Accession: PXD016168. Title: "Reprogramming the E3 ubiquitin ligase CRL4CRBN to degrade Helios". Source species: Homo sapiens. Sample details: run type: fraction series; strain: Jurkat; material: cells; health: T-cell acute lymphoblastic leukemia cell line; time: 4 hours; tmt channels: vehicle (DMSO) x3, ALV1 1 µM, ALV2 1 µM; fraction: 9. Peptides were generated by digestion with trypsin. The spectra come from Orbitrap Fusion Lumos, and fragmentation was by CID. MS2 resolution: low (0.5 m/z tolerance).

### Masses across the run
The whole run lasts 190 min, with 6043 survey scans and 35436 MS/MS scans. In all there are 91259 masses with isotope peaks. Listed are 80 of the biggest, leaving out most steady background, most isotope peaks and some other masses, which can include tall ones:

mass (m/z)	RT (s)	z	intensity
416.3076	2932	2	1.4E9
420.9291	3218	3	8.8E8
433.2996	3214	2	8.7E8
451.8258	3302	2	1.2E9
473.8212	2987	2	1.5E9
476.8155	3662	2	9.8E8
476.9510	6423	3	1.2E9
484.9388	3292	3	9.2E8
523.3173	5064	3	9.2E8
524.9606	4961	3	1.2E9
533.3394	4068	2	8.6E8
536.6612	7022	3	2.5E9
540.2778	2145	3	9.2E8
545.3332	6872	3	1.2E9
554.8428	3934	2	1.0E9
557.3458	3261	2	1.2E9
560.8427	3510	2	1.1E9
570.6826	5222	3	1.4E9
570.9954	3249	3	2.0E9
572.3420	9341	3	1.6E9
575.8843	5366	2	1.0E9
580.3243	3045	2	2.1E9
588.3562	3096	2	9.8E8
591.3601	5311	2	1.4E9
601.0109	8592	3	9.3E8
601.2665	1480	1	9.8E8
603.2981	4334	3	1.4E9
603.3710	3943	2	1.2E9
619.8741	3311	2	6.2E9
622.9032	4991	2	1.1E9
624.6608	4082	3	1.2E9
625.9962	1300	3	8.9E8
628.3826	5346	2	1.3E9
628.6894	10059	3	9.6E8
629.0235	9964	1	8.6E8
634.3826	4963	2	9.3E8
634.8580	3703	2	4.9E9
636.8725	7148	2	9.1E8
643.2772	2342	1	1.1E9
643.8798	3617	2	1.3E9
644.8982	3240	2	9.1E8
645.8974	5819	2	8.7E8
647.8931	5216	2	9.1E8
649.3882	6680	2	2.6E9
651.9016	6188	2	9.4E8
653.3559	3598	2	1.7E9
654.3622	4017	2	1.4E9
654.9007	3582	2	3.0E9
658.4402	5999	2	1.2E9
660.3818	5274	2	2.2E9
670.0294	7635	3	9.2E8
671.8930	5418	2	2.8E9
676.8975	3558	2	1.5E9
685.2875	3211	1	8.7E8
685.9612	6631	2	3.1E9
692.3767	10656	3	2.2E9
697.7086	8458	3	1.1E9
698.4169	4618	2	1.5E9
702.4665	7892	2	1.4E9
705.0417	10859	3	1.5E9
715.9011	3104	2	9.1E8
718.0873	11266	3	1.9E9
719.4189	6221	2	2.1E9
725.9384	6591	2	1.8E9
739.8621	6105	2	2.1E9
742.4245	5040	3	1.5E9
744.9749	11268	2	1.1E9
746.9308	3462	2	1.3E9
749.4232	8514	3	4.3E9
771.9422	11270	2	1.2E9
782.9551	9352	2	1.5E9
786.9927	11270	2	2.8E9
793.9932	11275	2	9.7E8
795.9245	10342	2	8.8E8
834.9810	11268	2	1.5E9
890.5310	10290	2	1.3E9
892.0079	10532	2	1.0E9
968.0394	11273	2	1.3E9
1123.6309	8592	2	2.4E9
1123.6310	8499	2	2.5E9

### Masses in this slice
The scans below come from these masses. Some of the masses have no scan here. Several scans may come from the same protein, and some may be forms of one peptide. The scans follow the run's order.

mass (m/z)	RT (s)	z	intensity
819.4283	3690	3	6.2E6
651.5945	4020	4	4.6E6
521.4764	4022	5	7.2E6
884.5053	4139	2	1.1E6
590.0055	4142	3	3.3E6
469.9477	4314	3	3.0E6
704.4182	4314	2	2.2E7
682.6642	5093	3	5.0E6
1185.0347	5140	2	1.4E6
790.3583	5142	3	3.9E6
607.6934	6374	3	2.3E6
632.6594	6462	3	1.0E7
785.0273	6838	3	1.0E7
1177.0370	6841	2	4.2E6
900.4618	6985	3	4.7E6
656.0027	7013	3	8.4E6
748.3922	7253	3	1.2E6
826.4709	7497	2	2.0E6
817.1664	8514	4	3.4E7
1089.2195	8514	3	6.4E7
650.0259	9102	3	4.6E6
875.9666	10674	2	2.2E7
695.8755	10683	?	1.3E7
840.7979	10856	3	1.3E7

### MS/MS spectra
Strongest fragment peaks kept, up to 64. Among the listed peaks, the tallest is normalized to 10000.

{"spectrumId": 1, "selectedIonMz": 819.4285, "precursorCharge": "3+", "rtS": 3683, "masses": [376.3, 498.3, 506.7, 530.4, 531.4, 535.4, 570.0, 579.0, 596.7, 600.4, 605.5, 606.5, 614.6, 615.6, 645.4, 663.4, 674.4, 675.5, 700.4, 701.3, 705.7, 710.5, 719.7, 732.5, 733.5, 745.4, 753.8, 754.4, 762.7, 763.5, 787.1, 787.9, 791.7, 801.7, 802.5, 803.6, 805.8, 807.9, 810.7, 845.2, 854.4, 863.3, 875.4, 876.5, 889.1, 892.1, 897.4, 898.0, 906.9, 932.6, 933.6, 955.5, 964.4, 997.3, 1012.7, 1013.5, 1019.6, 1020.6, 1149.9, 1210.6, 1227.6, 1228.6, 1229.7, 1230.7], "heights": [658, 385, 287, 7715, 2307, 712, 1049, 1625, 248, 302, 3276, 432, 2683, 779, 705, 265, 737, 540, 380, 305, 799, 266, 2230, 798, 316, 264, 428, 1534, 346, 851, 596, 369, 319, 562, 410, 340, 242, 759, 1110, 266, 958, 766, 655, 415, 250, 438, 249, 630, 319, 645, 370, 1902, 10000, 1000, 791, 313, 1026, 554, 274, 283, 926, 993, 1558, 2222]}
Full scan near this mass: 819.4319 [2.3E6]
Marked peaks: b17++ (964.4); y3+ (530.4); b10-H2O++ (605.5); b10++ (614.6); b12++ (719.7); b9++ (579.0); y10+ (1229.7); y8+ (1019.6); b15-H2O++ or b15-NH3++ (854.4); b10+ (1227.6); y5+ (732.5); b4+ (674.4); y4+ (645.4); y1+ (376.3); b6+ (875.4); y7+ (932.6); y8+ 13C (1020.6); y16++ (892.1); b6+ 13C (876.5); y7+ 13C (933.6); y5+ 13C (733.5)
ID: (tmt)-ISEDSNHGSAPLSLSSDPGK(tmt) (99%)

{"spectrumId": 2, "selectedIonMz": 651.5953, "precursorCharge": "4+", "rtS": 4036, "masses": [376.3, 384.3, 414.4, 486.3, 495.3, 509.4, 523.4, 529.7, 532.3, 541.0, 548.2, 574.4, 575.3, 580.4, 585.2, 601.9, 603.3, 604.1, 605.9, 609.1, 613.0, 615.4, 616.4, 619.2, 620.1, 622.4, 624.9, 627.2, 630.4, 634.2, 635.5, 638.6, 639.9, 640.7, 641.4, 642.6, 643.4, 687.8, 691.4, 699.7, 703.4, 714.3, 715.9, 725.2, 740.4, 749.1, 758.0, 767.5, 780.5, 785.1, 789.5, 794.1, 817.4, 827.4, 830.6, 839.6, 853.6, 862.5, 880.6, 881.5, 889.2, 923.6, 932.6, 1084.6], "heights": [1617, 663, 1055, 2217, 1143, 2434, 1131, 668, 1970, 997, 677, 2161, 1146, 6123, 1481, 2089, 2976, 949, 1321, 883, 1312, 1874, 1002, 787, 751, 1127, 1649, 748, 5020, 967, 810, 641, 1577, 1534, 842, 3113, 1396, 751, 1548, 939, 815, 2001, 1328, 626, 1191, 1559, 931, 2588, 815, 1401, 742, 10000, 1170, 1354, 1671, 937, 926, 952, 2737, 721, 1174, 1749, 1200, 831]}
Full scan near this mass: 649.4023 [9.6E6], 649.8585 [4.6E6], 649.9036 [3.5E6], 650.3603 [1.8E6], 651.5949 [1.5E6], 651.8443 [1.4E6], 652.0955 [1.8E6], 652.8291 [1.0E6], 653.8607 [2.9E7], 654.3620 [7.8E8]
Marked peaks: y14++ (794.1); y5+ (603.3); b6+ (880.6); b5+ (767.5); b7++ or a3+ (509.4); y4+ (532.3); b9++ (615.4); y7+ (827.4); b15++ (932.6); y6+ (740.4); b14++ (889.2); y7++ or y3-NH3+ (414.4); y15++ or b6-H2O+ (862.5); y5+ 13C (604.1); b13++ (839.6); b12++ (758.0); y12++ (687.8); b6+ 13C (881.5); y14+++ (529.7); b5++ (384.3); b18+++ (725.2)
ID: (tmt)-HGITELHPDVVSYVSHATQQR (99%)

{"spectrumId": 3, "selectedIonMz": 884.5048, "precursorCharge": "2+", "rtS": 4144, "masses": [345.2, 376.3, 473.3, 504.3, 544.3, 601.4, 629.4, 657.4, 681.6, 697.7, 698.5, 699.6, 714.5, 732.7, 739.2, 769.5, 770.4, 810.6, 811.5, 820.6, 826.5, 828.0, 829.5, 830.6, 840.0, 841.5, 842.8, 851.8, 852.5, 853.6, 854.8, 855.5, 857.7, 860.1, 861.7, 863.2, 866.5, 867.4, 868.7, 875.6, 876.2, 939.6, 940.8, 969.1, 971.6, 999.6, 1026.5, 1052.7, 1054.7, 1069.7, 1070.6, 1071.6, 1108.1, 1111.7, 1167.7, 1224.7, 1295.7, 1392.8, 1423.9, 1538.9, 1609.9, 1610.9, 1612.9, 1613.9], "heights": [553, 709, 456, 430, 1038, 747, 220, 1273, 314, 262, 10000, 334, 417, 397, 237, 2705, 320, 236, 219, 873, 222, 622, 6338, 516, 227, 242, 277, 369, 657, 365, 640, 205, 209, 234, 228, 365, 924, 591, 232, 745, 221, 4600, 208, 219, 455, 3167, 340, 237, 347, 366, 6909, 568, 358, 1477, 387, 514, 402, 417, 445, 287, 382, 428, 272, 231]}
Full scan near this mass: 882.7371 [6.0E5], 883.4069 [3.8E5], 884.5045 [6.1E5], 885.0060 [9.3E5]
Marked peaks: y4+ (698.5); b9+ (1070.6); b6+ (829.5); y7+ (939.6); b8+ (999.6); y5+ (769.5); y9+ (1111.7); b4+ (657.4); b3+ (544.3); y3+ (601.4); parent-H2O++ (875.6); y1+ (376.3); b9+ 13C (1071.6); b1+ (345.2); b6+ 13C (830.6); y10+ (1224.7); b2+ (473.3); a8+ (971.6); y12+ (1423.9); y2+ (504.3); b5+ (714.5); b12+ (1392.8); y11+ (1295.7); b10+ (1167.7); y8+ (1054.7); y4+ 13C (699.6); y5+ 13C (770.4); b9-H2O+ (1052.7); a4+ (629.4); y7+ 13C (940.8)
ID: (tmt)-DQALGDGIAPPQK(tmt) (99%)

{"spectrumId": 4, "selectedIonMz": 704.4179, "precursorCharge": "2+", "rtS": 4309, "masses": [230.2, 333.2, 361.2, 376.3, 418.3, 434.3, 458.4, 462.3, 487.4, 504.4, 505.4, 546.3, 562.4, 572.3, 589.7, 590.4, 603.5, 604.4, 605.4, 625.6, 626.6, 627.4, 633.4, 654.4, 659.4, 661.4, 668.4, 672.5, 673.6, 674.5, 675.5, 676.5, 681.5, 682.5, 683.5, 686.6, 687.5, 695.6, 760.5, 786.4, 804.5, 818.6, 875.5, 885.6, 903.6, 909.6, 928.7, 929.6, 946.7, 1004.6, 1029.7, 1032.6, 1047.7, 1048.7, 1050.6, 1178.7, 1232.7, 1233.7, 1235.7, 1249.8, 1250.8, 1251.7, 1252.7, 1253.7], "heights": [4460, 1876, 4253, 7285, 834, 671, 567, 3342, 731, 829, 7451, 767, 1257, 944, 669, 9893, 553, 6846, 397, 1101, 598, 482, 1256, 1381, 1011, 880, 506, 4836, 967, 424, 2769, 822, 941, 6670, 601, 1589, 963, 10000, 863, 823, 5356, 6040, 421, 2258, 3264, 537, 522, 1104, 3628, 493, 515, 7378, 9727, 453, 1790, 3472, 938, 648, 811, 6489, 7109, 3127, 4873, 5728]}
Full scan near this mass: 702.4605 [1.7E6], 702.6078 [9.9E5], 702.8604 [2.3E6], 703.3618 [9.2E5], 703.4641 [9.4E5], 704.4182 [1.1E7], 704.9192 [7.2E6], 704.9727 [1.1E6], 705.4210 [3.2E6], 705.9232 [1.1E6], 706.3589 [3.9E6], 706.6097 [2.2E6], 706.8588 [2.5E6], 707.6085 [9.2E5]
Marked peaks: parent-H2O++ (695.6); b3+ (590.4); y7+ (1047.7); y2+ (505.4); b7+ (1032.6); y1+ (376.3); y3+ (604.4); y5+ (818.6); b5+ (804.5); b1+ (361.2); y6+ (946.7); b2+ (462.3); b6+ (903.6); a4+ (675.5); b6-H2O+ (885.6); a1+ (333.2); a3+ (562.4); y6-NH3+ (929.6); b3-H2O+ (572.3); b5-H2O+ (786.4); y2-H2O+ (487.4); a2+ (434.3); y6-H2O+ (928.7); y7-H2O+ (1029.7); a7+ (1004.6); y7+ 13C (1048.7); a6+ (875.5); y3+ 13C (605.4)
ID: (tmt)-MTQLTVEK(tmt) (99%)

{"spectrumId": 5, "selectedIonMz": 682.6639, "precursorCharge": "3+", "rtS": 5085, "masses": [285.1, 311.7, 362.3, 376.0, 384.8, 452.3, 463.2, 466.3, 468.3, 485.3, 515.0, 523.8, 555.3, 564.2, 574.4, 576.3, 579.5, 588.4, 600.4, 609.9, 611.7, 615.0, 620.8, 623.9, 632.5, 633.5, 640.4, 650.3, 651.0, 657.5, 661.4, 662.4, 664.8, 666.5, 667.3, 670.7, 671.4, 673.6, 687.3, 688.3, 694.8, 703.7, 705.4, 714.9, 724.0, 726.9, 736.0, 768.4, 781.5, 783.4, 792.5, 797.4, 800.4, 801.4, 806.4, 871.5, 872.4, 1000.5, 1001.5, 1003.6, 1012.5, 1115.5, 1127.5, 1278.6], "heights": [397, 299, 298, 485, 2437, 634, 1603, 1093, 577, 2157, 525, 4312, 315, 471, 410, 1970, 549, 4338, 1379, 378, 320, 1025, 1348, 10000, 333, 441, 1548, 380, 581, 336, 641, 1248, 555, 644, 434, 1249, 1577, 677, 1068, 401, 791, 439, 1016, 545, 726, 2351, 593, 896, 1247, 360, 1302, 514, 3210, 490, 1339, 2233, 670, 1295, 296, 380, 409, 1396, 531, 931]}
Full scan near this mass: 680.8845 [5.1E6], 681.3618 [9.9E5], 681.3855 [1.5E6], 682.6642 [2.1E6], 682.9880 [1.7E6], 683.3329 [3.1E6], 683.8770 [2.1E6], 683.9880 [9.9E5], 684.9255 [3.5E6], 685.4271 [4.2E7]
Marked peaks: b9++ (623.9); b8++ (588.4); b7++ (523.8); y6+ (800.4); b5++ (384.8); y7+ (871.5); y3+ (485.3); b10-H2O++ (671.4); b4+ (640.4); y9+ (1115.5); y4+ (600.4); y8+ (1000.5); b6++ (466.3); y5+ (687.3); b9-H2O++ (615.0); y10+ (1278.6); b5+ (768.4); b11++ (724.0); y7+ 13C (872.4); b11-H2O++ (714.9); y6+ 13C (801.4); y5+ 13C (688.3); y6-NH3+ (783.4); y8+ 13C (1001.5)
ID: (tmt)-THTAQYDEAISDYFR (99%)

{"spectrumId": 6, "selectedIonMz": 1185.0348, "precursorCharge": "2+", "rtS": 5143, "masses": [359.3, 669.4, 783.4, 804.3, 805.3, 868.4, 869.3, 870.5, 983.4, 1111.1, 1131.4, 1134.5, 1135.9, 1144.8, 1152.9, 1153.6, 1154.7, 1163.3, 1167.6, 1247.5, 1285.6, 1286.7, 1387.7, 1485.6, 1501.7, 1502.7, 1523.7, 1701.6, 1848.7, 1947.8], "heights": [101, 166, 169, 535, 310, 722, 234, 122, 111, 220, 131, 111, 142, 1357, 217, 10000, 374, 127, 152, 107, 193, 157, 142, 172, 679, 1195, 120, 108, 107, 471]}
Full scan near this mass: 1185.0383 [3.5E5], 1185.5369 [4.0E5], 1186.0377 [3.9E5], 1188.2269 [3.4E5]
Marked peaks: a8+ (1144.8); y7+ (868.4); b11+ (1501.7); y7+ 13C (869.3); b9+ (1285.6); b4+ (783.4); b3+ (669.4); b9+ 13C (1286.7); y8+ (983.4)
ID: (tmt)-EYFNSSTNLTDSC(cam)M(ox)DLAR (90%)

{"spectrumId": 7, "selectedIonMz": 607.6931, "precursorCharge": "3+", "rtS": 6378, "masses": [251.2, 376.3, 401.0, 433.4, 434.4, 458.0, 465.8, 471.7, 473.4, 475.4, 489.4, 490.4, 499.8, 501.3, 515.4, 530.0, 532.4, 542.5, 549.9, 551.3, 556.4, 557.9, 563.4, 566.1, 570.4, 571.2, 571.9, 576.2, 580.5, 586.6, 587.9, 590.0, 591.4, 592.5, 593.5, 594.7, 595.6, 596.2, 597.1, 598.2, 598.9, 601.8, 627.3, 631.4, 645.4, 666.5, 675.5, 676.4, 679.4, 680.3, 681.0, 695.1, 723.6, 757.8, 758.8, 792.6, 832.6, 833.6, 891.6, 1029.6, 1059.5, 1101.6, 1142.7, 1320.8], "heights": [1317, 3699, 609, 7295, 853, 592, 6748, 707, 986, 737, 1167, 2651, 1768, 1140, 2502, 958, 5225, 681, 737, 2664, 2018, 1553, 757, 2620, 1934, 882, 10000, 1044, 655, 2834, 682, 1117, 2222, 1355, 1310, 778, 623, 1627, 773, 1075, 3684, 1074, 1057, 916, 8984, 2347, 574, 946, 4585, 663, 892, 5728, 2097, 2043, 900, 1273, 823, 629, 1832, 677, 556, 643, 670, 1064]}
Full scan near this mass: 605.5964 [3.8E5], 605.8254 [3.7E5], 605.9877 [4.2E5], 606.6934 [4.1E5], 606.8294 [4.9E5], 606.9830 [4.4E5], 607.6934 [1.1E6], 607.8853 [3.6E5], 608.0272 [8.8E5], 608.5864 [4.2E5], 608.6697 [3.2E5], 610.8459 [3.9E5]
Marked peaks: b9++ (571.9); b10++ (645.4); y2+ (433.4); b7++ (465.8); b11++ (695.1); y3+ (532.4); y4+ (679.4); y1+ (376.3); b8++ (515.4); b12++ (723.6); b3-H2O+ (570.4); y6+ (891.6); b2++ (251.2); y5+ (792.6); b2+ (501.3); parent-H2O+++ (601.8); y11+ (1320.8); a2+ (473.4); b3-H2O+ 13C (571.2); y2+ 13C (434.4); b8+ (1029.6); b9+ (1142.7); y4+ 13C (680.3)
ID: (tmt)-RN(deam)SLGGDVLFVGK(tmt) (98%)

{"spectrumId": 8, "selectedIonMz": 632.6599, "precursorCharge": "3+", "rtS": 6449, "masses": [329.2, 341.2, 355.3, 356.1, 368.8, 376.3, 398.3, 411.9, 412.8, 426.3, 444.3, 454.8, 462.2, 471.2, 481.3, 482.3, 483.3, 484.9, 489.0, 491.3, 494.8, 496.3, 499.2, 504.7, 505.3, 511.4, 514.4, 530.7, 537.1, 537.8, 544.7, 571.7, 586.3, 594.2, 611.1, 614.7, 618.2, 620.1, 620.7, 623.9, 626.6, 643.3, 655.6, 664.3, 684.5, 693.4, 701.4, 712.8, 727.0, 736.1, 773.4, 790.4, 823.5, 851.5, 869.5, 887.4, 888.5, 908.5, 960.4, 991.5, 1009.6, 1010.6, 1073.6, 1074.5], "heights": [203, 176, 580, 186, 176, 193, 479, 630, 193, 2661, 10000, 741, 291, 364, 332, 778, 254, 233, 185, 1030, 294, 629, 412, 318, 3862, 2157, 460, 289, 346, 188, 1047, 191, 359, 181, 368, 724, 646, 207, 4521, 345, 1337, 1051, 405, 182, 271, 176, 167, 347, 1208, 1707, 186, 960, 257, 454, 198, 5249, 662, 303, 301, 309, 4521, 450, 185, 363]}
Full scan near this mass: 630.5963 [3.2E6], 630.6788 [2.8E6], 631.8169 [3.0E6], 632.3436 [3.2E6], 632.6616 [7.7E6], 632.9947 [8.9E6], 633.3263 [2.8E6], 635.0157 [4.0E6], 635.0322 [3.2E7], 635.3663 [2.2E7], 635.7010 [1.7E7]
Marked peaks: y8++ (444.3); y8+ (887.4); b9+ (1009.6); b9++ (505.3); y4+ (426.3); b3+ (511.4); b13++ (736.1); b13-H2O++ (727.0); y6+ (643.3); b10-H2O++ (544.7); y7+ (790.4); b8++ (454.8); y8+ 13C (888.5); b2+ (398.3); b7+ (851.5); b9+ 13C (1010.6); y5+ (586.3); b9-H2O+ (991.5); b8+ (908.5); y9++ (494.8); y3+ (329.2)
ID: (tmt)-PALPGADGTPFGC(cam)PPGR (99%)

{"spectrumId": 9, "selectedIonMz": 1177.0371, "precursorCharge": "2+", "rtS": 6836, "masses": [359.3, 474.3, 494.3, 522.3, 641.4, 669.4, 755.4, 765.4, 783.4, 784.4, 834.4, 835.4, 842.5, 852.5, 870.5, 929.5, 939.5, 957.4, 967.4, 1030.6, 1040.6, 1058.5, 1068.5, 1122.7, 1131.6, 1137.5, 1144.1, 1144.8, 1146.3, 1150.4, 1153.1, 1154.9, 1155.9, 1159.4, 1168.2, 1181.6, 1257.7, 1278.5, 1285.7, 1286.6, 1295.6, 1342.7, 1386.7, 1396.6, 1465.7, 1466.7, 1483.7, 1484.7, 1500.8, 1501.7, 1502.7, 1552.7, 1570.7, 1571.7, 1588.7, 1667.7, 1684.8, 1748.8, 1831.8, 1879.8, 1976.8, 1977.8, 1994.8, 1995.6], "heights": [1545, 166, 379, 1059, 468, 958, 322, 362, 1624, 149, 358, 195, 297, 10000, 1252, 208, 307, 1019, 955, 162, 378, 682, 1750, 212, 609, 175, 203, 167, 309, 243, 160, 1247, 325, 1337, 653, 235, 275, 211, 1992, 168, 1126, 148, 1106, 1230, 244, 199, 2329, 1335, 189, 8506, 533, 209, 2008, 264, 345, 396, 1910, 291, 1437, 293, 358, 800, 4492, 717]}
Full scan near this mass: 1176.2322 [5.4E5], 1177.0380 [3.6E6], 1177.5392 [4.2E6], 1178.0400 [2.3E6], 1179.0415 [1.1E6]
Relative to scan 6, the neutral mass is about 16.00 Da lighter. Recurring here: scan 6's b3+, b4+, b9+ and b11+. Moved by the same mass: scan 6's y7+ to 852.5, y8+ to 967.4.
Marked peaks: y7+ (852.5); b11+ (1501.7); y17+ or b15+ (1994.8); y13+ (1483.7); y14+ (1570.7); b9+ (1285.7); y15+ (1684.8); y9+ (1068.5); b4+ (783.4); y3+ or b1+ (359.3); y16+ (1831.8); b5+ (870.5); y12+ (1396.6); y11+ (1295.6); b10+ (1386.7); b2+ (522.3); b6+ (957.4); b3+ (669.4); y8+ (967.4); b7+ (1058.5); parent-H2O++ (1168.2); b11+ 13C (1502.7); a3+ (641.4); y15-NH3+ (1667.7); a2+ (494.3); b7-H2O+ (1040.6); y7-H2O+ (834.4); b12+ (1588.7); a4+ (755.4); b6-H2O+ (939.5); a5+ (842.5); b14+ (1879.8); b13+ (1748.8); a9+ (1257.7); y13-H2O+ (1465.7); y10+ (1181.6); y11-NH3+ (1278.5); y14-H2O+ (1552.7); a6+ (929.5); b9+ 13C (1286.6); y4+ (474.3); a7+ (1030.6); b4+ 13C (784.4)
ID: (tmt)-EYFNSSTNLTDSC(cam)MDLAR (99%)

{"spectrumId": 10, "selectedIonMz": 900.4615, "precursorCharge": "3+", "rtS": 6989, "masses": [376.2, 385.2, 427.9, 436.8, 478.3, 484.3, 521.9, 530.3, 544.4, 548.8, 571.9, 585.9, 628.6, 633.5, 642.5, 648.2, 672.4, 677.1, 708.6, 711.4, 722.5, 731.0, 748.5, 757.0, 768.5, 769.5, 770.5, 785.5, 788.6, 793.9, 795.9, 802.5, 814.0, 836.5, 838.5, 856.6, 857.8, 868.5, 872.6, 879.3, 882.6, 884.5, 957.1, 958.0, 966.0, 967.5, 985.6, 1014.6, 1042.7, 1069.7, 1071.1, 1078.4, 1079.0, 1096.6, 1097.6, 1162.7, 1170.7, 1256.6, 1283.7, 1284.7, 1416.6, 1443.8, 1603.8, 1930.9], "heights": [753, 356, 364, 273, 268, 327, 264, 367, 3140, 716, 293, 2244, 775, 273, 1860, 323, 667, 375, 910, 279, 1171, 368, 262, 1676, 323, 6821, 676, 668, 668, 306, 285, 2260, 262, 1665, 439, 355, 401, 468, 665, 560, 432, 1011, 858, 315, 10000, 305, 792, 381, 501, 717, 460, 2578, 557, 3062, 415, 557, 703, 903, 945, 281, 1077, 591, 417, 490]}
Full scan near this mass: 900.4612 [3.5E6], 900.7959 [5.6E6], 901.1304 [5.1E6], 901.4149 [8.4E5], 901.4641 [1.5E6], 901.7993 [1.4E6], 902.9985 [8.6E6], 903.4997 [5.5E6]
Marked peaks: b15++ (966.0); y5+ (769.5); y3+ (544.4); y8+ (1096.6); b17++ (1078.4); b12++ (802.5); b9++ (585.9); b10++ (642.5); b11++ (722.5); y10+ (1416.6); y6+ (884.5); b10+ (1283.7); y10++ (708.6); y9+ (1256.6); b15-H2O++ (957.1); b7+ (985.6); y1+ (376.2); b17-H2O++ (1069.7); y8++ (548.8); b9+ (1170.7); y5+ 13C (770.5); b5+ (785.5); b6+ (872.6); b11+ (1443.8); b19++ (1162.7); b8+ (1042.7); b15+ (1930.9); b12+ (1603.8); y8+ 13C (1097.6); y5++ (385.2); b7-H2O+ (967.5); b10+ 13C (1284.7); b10-H2O++ (633.5); b6++ (436.8); b2+ (478.3); b8++ (521.9)
ID: (tmt)-TFGHLSLGQIC(cam)C(cam)PDDPQPAK(tmt) (99%)

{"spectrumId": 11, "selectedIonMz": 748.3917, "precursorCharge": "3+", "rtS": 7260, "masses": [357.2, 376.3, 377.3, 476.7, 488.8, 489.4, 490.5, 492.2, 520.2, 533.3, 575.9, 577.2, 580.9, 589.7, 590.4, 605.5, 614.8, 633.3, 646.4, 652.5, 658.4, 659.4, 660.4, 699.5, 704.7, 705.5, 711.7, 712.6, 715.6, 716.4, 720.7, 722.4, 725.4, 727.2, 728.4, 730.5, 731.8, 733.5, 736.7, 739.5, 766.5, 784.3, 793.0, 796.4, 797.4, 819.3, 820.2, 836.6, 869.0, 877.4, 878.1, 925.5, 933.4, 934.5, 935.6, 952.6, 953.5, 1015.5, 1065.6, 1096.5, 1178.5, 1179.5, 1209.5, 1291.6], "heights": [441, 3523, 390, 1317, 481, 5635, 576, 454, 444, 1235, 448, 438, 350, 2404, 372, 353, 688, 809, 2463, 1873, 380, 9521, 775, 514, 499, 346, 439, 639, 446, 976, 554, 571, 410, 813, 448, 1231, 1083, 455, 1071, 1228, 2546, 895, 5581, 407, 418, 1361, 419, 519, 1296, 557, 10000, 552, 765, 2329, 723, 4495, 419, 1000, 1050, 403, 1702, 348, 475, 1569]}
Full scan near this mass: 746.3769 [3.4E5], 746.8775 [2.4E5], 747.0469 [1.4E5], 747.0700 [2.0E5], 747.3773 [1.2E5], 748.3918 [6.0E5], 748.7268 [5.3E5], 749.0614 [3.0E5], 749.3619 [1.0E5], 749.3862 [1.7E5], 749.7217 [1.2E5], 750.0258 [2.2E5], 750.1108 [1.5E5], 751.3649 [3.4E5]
Marked peaks: b14++ (878.1); b4+ (659.4); y2+ (489.4); y12++ (793.0); y6+ (952.6); y1+ (376.3); y4+ (766.5); b10++ (646.4); b9++ (589.7); b15++ or y6-H2O+ (934.5); y3+ (652.5); b9+ (1178.5); b10+ (1291.6); b14-H2O++ (869.0); y7++ (533.3); b12-H2O++ (730.5); b12++ (739.5); y7+ (1065.6); b8+ (1015.5); b4+ 13C (660.4); y8++ (614.8); y2+ 13C (490.5); b15-H2O++ (925.5); y6+ 13C (953.5); y1+ 13C (377.3); b9-H2O++ (580.9); b9+ 13C (1179.5)
ID: (tmt)-DSNIPGSDYIN(deam)ANYIK(tmt) (95%)

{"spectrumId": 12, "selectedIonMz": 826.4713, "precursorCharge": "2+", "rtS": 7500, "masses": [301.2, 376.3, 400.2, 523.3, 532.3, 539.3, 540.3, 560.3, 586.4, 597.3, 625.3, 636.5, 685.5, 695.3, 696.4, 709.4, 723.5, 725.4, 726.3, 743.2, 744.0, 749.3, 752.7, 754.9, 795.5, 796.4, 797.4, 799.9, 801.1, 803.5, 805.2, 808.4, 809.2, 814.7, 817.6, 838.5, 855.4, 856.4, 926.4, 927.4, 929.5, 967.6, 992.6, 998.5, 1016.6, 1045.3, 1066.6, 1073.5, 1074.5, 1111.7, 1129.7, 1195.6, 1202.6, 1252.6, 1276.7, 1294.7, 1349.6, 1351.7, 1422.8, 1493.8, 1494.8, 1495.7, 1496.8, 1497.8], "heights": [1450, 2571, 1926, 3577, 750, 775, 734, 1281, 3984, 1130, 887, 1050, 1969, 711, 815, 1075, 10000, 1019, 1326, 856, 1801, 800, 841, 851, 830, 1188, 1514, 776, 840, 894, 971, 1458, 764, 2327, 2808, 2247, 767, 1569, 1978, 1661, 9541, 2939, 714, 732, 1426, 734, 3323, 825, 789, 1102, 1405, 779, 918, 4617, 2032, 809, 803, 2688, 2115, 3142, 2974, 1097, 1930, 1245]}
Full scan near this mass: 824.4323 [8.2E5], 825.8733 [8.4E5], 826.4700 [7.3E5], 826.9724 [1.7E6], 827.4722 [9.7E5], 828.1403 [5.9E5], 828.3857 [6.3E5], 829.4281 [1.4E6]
Marked peaks: y4+ (723.5); b7+ (929.5); y9+ (1252.6); b4+ (586.4); y2+ (523.3); y7+ (1066.6); y6+ (967.6); parent-H2O++ (817.6); y10+ (1351.7); y1+ (376.3); y5+ (838.5); b10+ (1276.7); b5+ (685.5); b2+ (400.2); b1+ (301.2); b8+ (1016.6); b9+ (1129.7); b6-H2O+ (796.4); b9-H2O+ (1111.7); y3+ (636.5); y8+ (1195.6); b8-H2O+ (998.5)
ID: (tmt)-AVGEVEDSIFK(tmt) (99%)

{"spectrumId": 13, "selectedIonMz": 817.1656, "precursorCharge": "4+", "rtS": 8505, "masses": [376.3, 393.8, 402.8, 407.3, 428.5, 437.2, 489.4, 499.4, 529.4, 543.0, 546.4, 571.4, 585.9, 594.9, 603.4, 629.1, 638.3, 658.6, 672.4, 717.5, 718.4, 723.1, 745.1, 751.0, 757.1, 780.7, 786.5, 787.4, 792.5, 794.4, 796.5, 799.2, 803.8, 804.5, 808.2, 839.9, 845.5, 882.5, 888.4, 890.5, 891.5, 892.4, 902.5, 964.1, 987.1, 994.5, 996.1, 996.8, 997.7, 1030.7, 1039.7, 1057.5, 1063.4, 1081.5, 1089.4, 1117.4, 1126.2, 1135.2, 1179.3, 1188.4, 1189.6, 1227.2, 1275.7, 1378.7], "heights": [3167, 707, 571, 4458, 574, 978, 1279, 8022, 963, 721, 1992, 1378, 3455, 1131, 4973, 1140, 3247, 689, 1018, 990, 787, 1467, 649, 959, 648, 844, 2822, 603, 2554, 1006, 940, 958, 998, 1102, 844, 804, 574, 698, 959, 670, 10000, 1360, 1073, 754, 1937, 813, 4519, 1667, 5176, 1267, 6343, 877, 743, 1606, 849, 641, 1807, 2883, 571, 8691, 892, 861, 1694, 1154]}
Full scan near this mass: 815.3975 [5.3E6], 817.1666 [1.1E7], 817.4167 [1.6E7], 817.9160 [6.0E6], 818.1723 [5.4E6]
Marked peaks: b6+ (891.5); y22++ (1188.4); y8++ (499.4); y19++ (1039.7); y8+ (997.7); y4+ (603.4); y18++ (996.1); y6++ (407.3); b10++ (638.3); y1+ (376.3); b20++ (1135.2); b5-H2O+ (786.5); y3+ (546.4); y18-H2O++ (987.1); b20-H2O++ (1126.2); b10+ or b23++ (1275.7); y13++ (723.1); y10++ (571.4); b6+ 13C (892.4); y2+ (489.4); y19-H2O++ (1030.7); y11++ (629.1); b9++ (594.9); b5+ (804.5); b15-H2O++ (902.5); y12++ (672.4); b4+ (717.5); y3-NH3+ (529.4); y14++ or y6-NH3+ (796.5); b8-H2O+ (1057.5); b22++ (1227.2); y15++ (839.9); y9++ (543.0); y16++ (890.5); b5++ (402.8); y22-H2O++ (1179.3)
ID: (tmt)-MQNNSSPSISPNTSFTSDGSPSPLGGIK(tmt) (99%)

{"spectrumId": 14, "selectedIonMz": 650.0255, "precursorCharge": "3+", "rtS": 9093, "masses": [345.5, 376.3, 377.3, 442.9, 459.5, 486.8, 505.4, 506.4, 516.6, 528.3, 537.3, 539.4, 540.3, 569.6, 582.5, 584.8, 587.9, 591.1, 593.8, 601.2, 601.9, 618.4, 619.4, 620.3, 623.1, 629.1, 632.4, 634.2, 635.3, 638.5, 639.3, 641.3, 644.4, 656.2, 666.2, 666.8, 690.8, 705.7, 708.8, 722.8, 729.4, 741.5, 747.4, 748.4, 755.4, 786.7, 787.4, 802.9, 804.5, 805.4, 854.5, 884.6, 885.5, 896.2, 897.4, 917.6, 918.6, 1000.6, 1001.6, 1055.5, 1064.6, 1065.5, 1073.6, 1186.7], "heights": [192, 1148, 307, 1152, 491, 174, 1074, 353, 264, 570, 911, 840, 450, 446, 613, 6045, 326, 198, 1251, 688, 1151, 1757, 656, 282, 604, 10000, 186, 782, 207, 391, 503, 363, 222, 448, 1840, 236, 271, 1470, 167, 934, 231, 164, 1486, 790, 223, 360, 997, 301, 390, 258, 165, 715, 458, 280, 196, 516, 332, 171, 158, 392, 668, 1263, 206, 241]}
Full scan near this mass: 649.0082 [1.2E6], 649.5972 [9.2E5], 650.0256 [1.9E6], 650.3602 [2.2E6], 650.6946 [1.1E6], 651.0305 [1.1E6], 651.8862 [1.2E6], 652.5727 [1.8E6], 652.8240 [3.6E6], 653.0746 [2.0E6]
Marked peaks: b9++ (666.2); y3+ (618.4); y4+ (747.4); y5++ (442.9); y1+ (376.3); y2+ (505.4); b10++ (722.8); y4+ 13C (748.4); y5+ (884.6); b7+ (1064.6); y3+ 13C (619.4); b6+ (917.6); y5+ 13C (885.5); b5+ (804.5); y2+ 13C (506.4); b6+ 13C (918.6); y1+ 13C (377.3); b5+ 13C (805.4)
ID: (tmt)-DM(ox)VVNLFHELEK(tmt) (99%)

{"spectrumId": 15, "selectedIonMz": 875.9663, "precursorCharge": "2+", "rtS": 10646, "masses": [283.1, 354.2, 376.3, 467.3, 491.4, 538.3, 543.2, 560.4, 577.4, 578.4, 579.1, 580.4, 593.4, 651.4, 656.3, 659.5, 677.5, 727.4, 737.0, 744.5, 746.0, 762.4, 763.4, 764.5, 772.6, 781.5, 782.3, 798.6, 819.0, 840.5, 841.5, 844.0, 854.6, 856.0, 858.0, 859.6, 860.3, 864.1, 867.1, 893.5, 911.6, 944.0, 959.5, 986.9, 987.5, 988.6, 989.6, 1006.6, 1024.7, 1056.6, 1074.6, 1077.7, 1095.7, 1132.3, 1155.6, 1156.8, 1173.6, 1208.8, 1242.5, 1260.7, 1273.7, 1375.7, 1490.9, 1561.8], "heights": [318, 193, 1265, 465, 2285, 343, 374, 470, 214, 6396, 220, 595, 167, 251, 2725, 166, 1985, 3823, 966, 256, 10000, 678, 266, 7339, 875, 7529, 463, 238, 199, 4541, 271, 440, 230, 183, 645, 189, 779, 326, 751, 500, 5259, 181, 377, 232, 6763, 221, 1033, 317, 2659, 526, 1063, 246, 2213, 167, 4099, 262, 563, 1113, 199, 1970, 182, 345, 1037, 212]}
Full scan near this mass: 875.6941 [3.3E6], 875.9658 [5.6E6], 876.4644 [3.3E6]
Marked peaks: y12++ (746.0); y13++ (781.5); y5+ (764.5); b9+ (987.5); y3+ (578.4); y6+ (911.6); b8+ (840.5); b11-H2O+ (1155.6); b7+ (727.4); b6+ (656.3); y7+ (1024.7); y2+ (491.4); y8+ (1095.7); y4+ (677.5); b12+ (1260.7); y1+ (376.3); y9+ (1208.8); b10+ (1074.6); y12+ (1490.9); y12-H2O++ (737.0); y13-H2O++ (772.6); parent-H2O++ (867.1); b11+ (1173.6); b10-H2O+ (1056.6); y6-H2O+ (893.5); y3-H2O+ (560.4); a9+ (959.5); b5+ (543.2); b13+ (1375.7); y7-H2O+ (1006.6); b8+ 13C (841.5); b11-H2O+ 13C (1156.8); y8-H2O+ (1077.7); b9+ 13C (988.6); y13+ (1561.8); y4-H2O+ (659.5)
ID: (ac)-M(ox)APGQLALFSVSDK(tmt) (99%)

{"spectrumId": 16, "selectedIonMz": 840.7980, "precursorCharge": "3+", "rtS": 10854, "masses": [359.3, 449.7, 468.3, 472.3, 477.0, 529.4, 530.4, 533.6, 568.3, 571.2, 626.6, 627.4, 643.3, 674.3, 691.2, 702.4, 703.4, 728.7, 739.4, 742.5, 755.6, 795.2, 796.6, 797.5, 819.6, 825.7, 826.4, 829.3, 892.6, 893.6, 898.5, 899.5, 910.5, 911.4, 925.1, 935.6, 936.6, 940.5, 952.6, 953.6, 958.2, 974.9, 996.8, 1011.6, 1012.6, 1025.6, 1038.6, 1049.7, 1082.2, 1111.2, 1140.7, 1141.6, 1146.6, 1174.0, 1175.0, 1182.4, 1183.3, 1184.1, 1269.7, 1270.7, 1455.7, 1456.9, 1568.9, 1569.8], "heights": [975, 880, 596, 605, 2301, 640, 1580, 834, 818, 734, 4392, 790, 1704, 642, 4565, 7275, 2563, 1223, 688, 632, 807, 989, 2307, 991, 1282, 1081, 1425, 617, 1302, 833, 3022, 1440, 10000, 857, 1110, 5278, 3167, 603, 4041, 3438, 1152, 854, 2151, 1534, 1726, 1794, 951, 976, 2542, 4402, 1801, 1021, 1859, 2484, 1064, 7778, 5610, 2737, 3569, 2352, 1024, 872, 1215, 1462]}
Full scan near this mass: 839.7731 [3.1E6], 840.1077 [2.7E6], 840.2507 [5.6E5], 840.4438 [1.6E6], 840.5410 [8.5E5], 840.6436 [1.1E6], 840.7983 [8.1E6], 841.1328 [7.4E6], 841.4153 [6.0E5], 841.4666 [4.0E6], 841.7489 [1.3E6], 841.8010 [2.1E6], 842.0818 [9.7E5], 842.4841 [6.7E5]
Marked peaks: y15++ (910.5); b5+ (702.4); y8-NH3+ (935.6); y11++ (691.2); y10++ (626.6); y8+ (952.6); b10+ (1269.7); y8-NH3+ 13C (936.6); b7+ (898.5); b5+ 13C (703.4); b19++ (1174.0); b10+ 13C (1270.7); y8++ (477.0); b9+ (1140.7); y5+ (643.3); b8+ (1011.6); b12+ 13C (1569.8); b7+ 13C (899.5); b11++ (728.7); b12+ (1568.9); b11+ (1455.7); b9+ 13C (1141.6); y3+ (359.3); b7++ (449.7); b11+ 13C (1456.9); y16++ (974.9); y9++ (533.6); y12++ (755.6); y6-NH3+ (739.4); a5+ (674.3); b3+ (472.3)
ID: (tmt)-AGNTEPVLEEWIPVLQRPSR (99%)

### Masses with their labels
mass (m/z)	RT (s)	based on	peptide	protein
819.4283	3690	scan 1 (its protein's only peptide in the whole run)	(tmt)-ISEDSNHGSAPLSLSSDPGK(tmt)	PLCB1 (rests on one peptide)
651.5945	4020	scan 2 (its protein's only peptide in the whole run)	(tmt)-HGITELHPDVVSYVSHATQQR	TAF4 (rests on one peptide)
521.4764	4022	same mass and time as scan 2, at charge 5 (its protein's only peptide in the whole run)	(tmt)-HGITELHPDVVSYVSHATQQR	TAF4 (rests on one peptide)
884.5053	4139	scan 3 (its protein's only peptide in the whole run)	(tmt)-DQALGDGIAPPQK(tmt)	USP42 (rests on one peptide)
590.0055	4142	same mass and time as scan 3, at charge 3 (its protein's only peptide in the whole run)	(tmt)-DQALGDGIAPPQK(tmt)	USP42 (rests on one peptide)
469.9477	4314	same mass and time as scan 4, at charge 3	(tmt)-MTQLTVEK(tmt)	NBAS
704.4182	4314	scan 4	(tmt)-MTQLTVEK(tmt)	NBAS
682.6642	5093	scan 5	(tmt)-THTAQYDEAISDYFR	ATIC
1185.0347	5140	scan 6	(tmt)-EYFNSSTNLTDSC(cam)M(ox)DLAR	NBAS
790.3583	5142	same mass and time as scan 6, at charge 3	(tmt)-EYFNSSTNLTDSC(cam)M(ox)DLAR	NBAS
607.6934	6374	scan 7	(tmt)-RN(deam)SLGGDVLFVGK(tmt)	XRN2
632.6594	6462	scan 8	(tmt)-PALPGADGTPFGC(cam)PPGR	SAMD1
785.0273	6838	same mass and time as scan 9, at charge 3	(tmt)-EYFNSSTNLTDSC(cam)MDLAR	NBAS
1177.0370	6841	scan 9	(tmt)-EYFNSSTNLTDSC(cam)MDLAR	NBAS
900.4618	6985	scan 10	(tmt)-TFGHLSLGQIC(cam)C(cam)PDDPQPAK(tmt)	MACF1
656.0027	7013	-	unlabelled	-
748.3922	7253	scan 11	(tmt)-DSNIPGSDYIN(deam)ANYIK(tmt)	PTPN6
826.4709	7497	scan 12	(tmt)-AVGEVEDSIFK(tmt)	XRN2
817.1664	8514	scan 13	(tmt)-MQNNSSPSISPNTSFTSDGSPSPLGGIK(tmt)	XRN2
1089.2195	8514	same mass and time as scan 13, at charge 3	(tmt)-MQNNSSPSISPNTSFTSDGSPSPLGGIK(tmt)	XRN2
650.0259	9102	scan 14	(tmt)-DM(ox)VVNLFHELEK(tmt)	TFIP11
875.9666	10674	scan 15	(ac)-M(ox)APGQLALFSVSDK(tmt)	ATIC
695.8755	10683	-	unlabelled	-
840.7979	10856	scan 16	(tmt)-AGNTEPVLEEWIPVLQRPSR	MACF1

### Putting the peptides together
- Scans 4, 6 and 9: 2 peptides of NBAS subunit of NRZ tethering complex (NBAS, A2RRP1). These scans cover residues 834-841 and 1180-1197 of its 2371 residues.
- Scans 5 and 15: 2 peptides of Bifunctional purine biosynthesis protein ATIC (ATIC, P31939). These scans cover residues 1-14 and 180-194 of its 592 residues.
- Scans 7, 12 and 13: 3 peptides of 5'-3' exoribonuclease 2 (XRN2, Q9H0D6). These scans cover residues 395-405, 466-493 and 676-688 of its 950 residues.
- Scans 10 and 16: 2 peptides of Microtubule-actin cross-linking factor 1, isoforms 6/7 (MACF1, O94854). These scans cover residues 385-404 and 817-836 of its 3515 residues.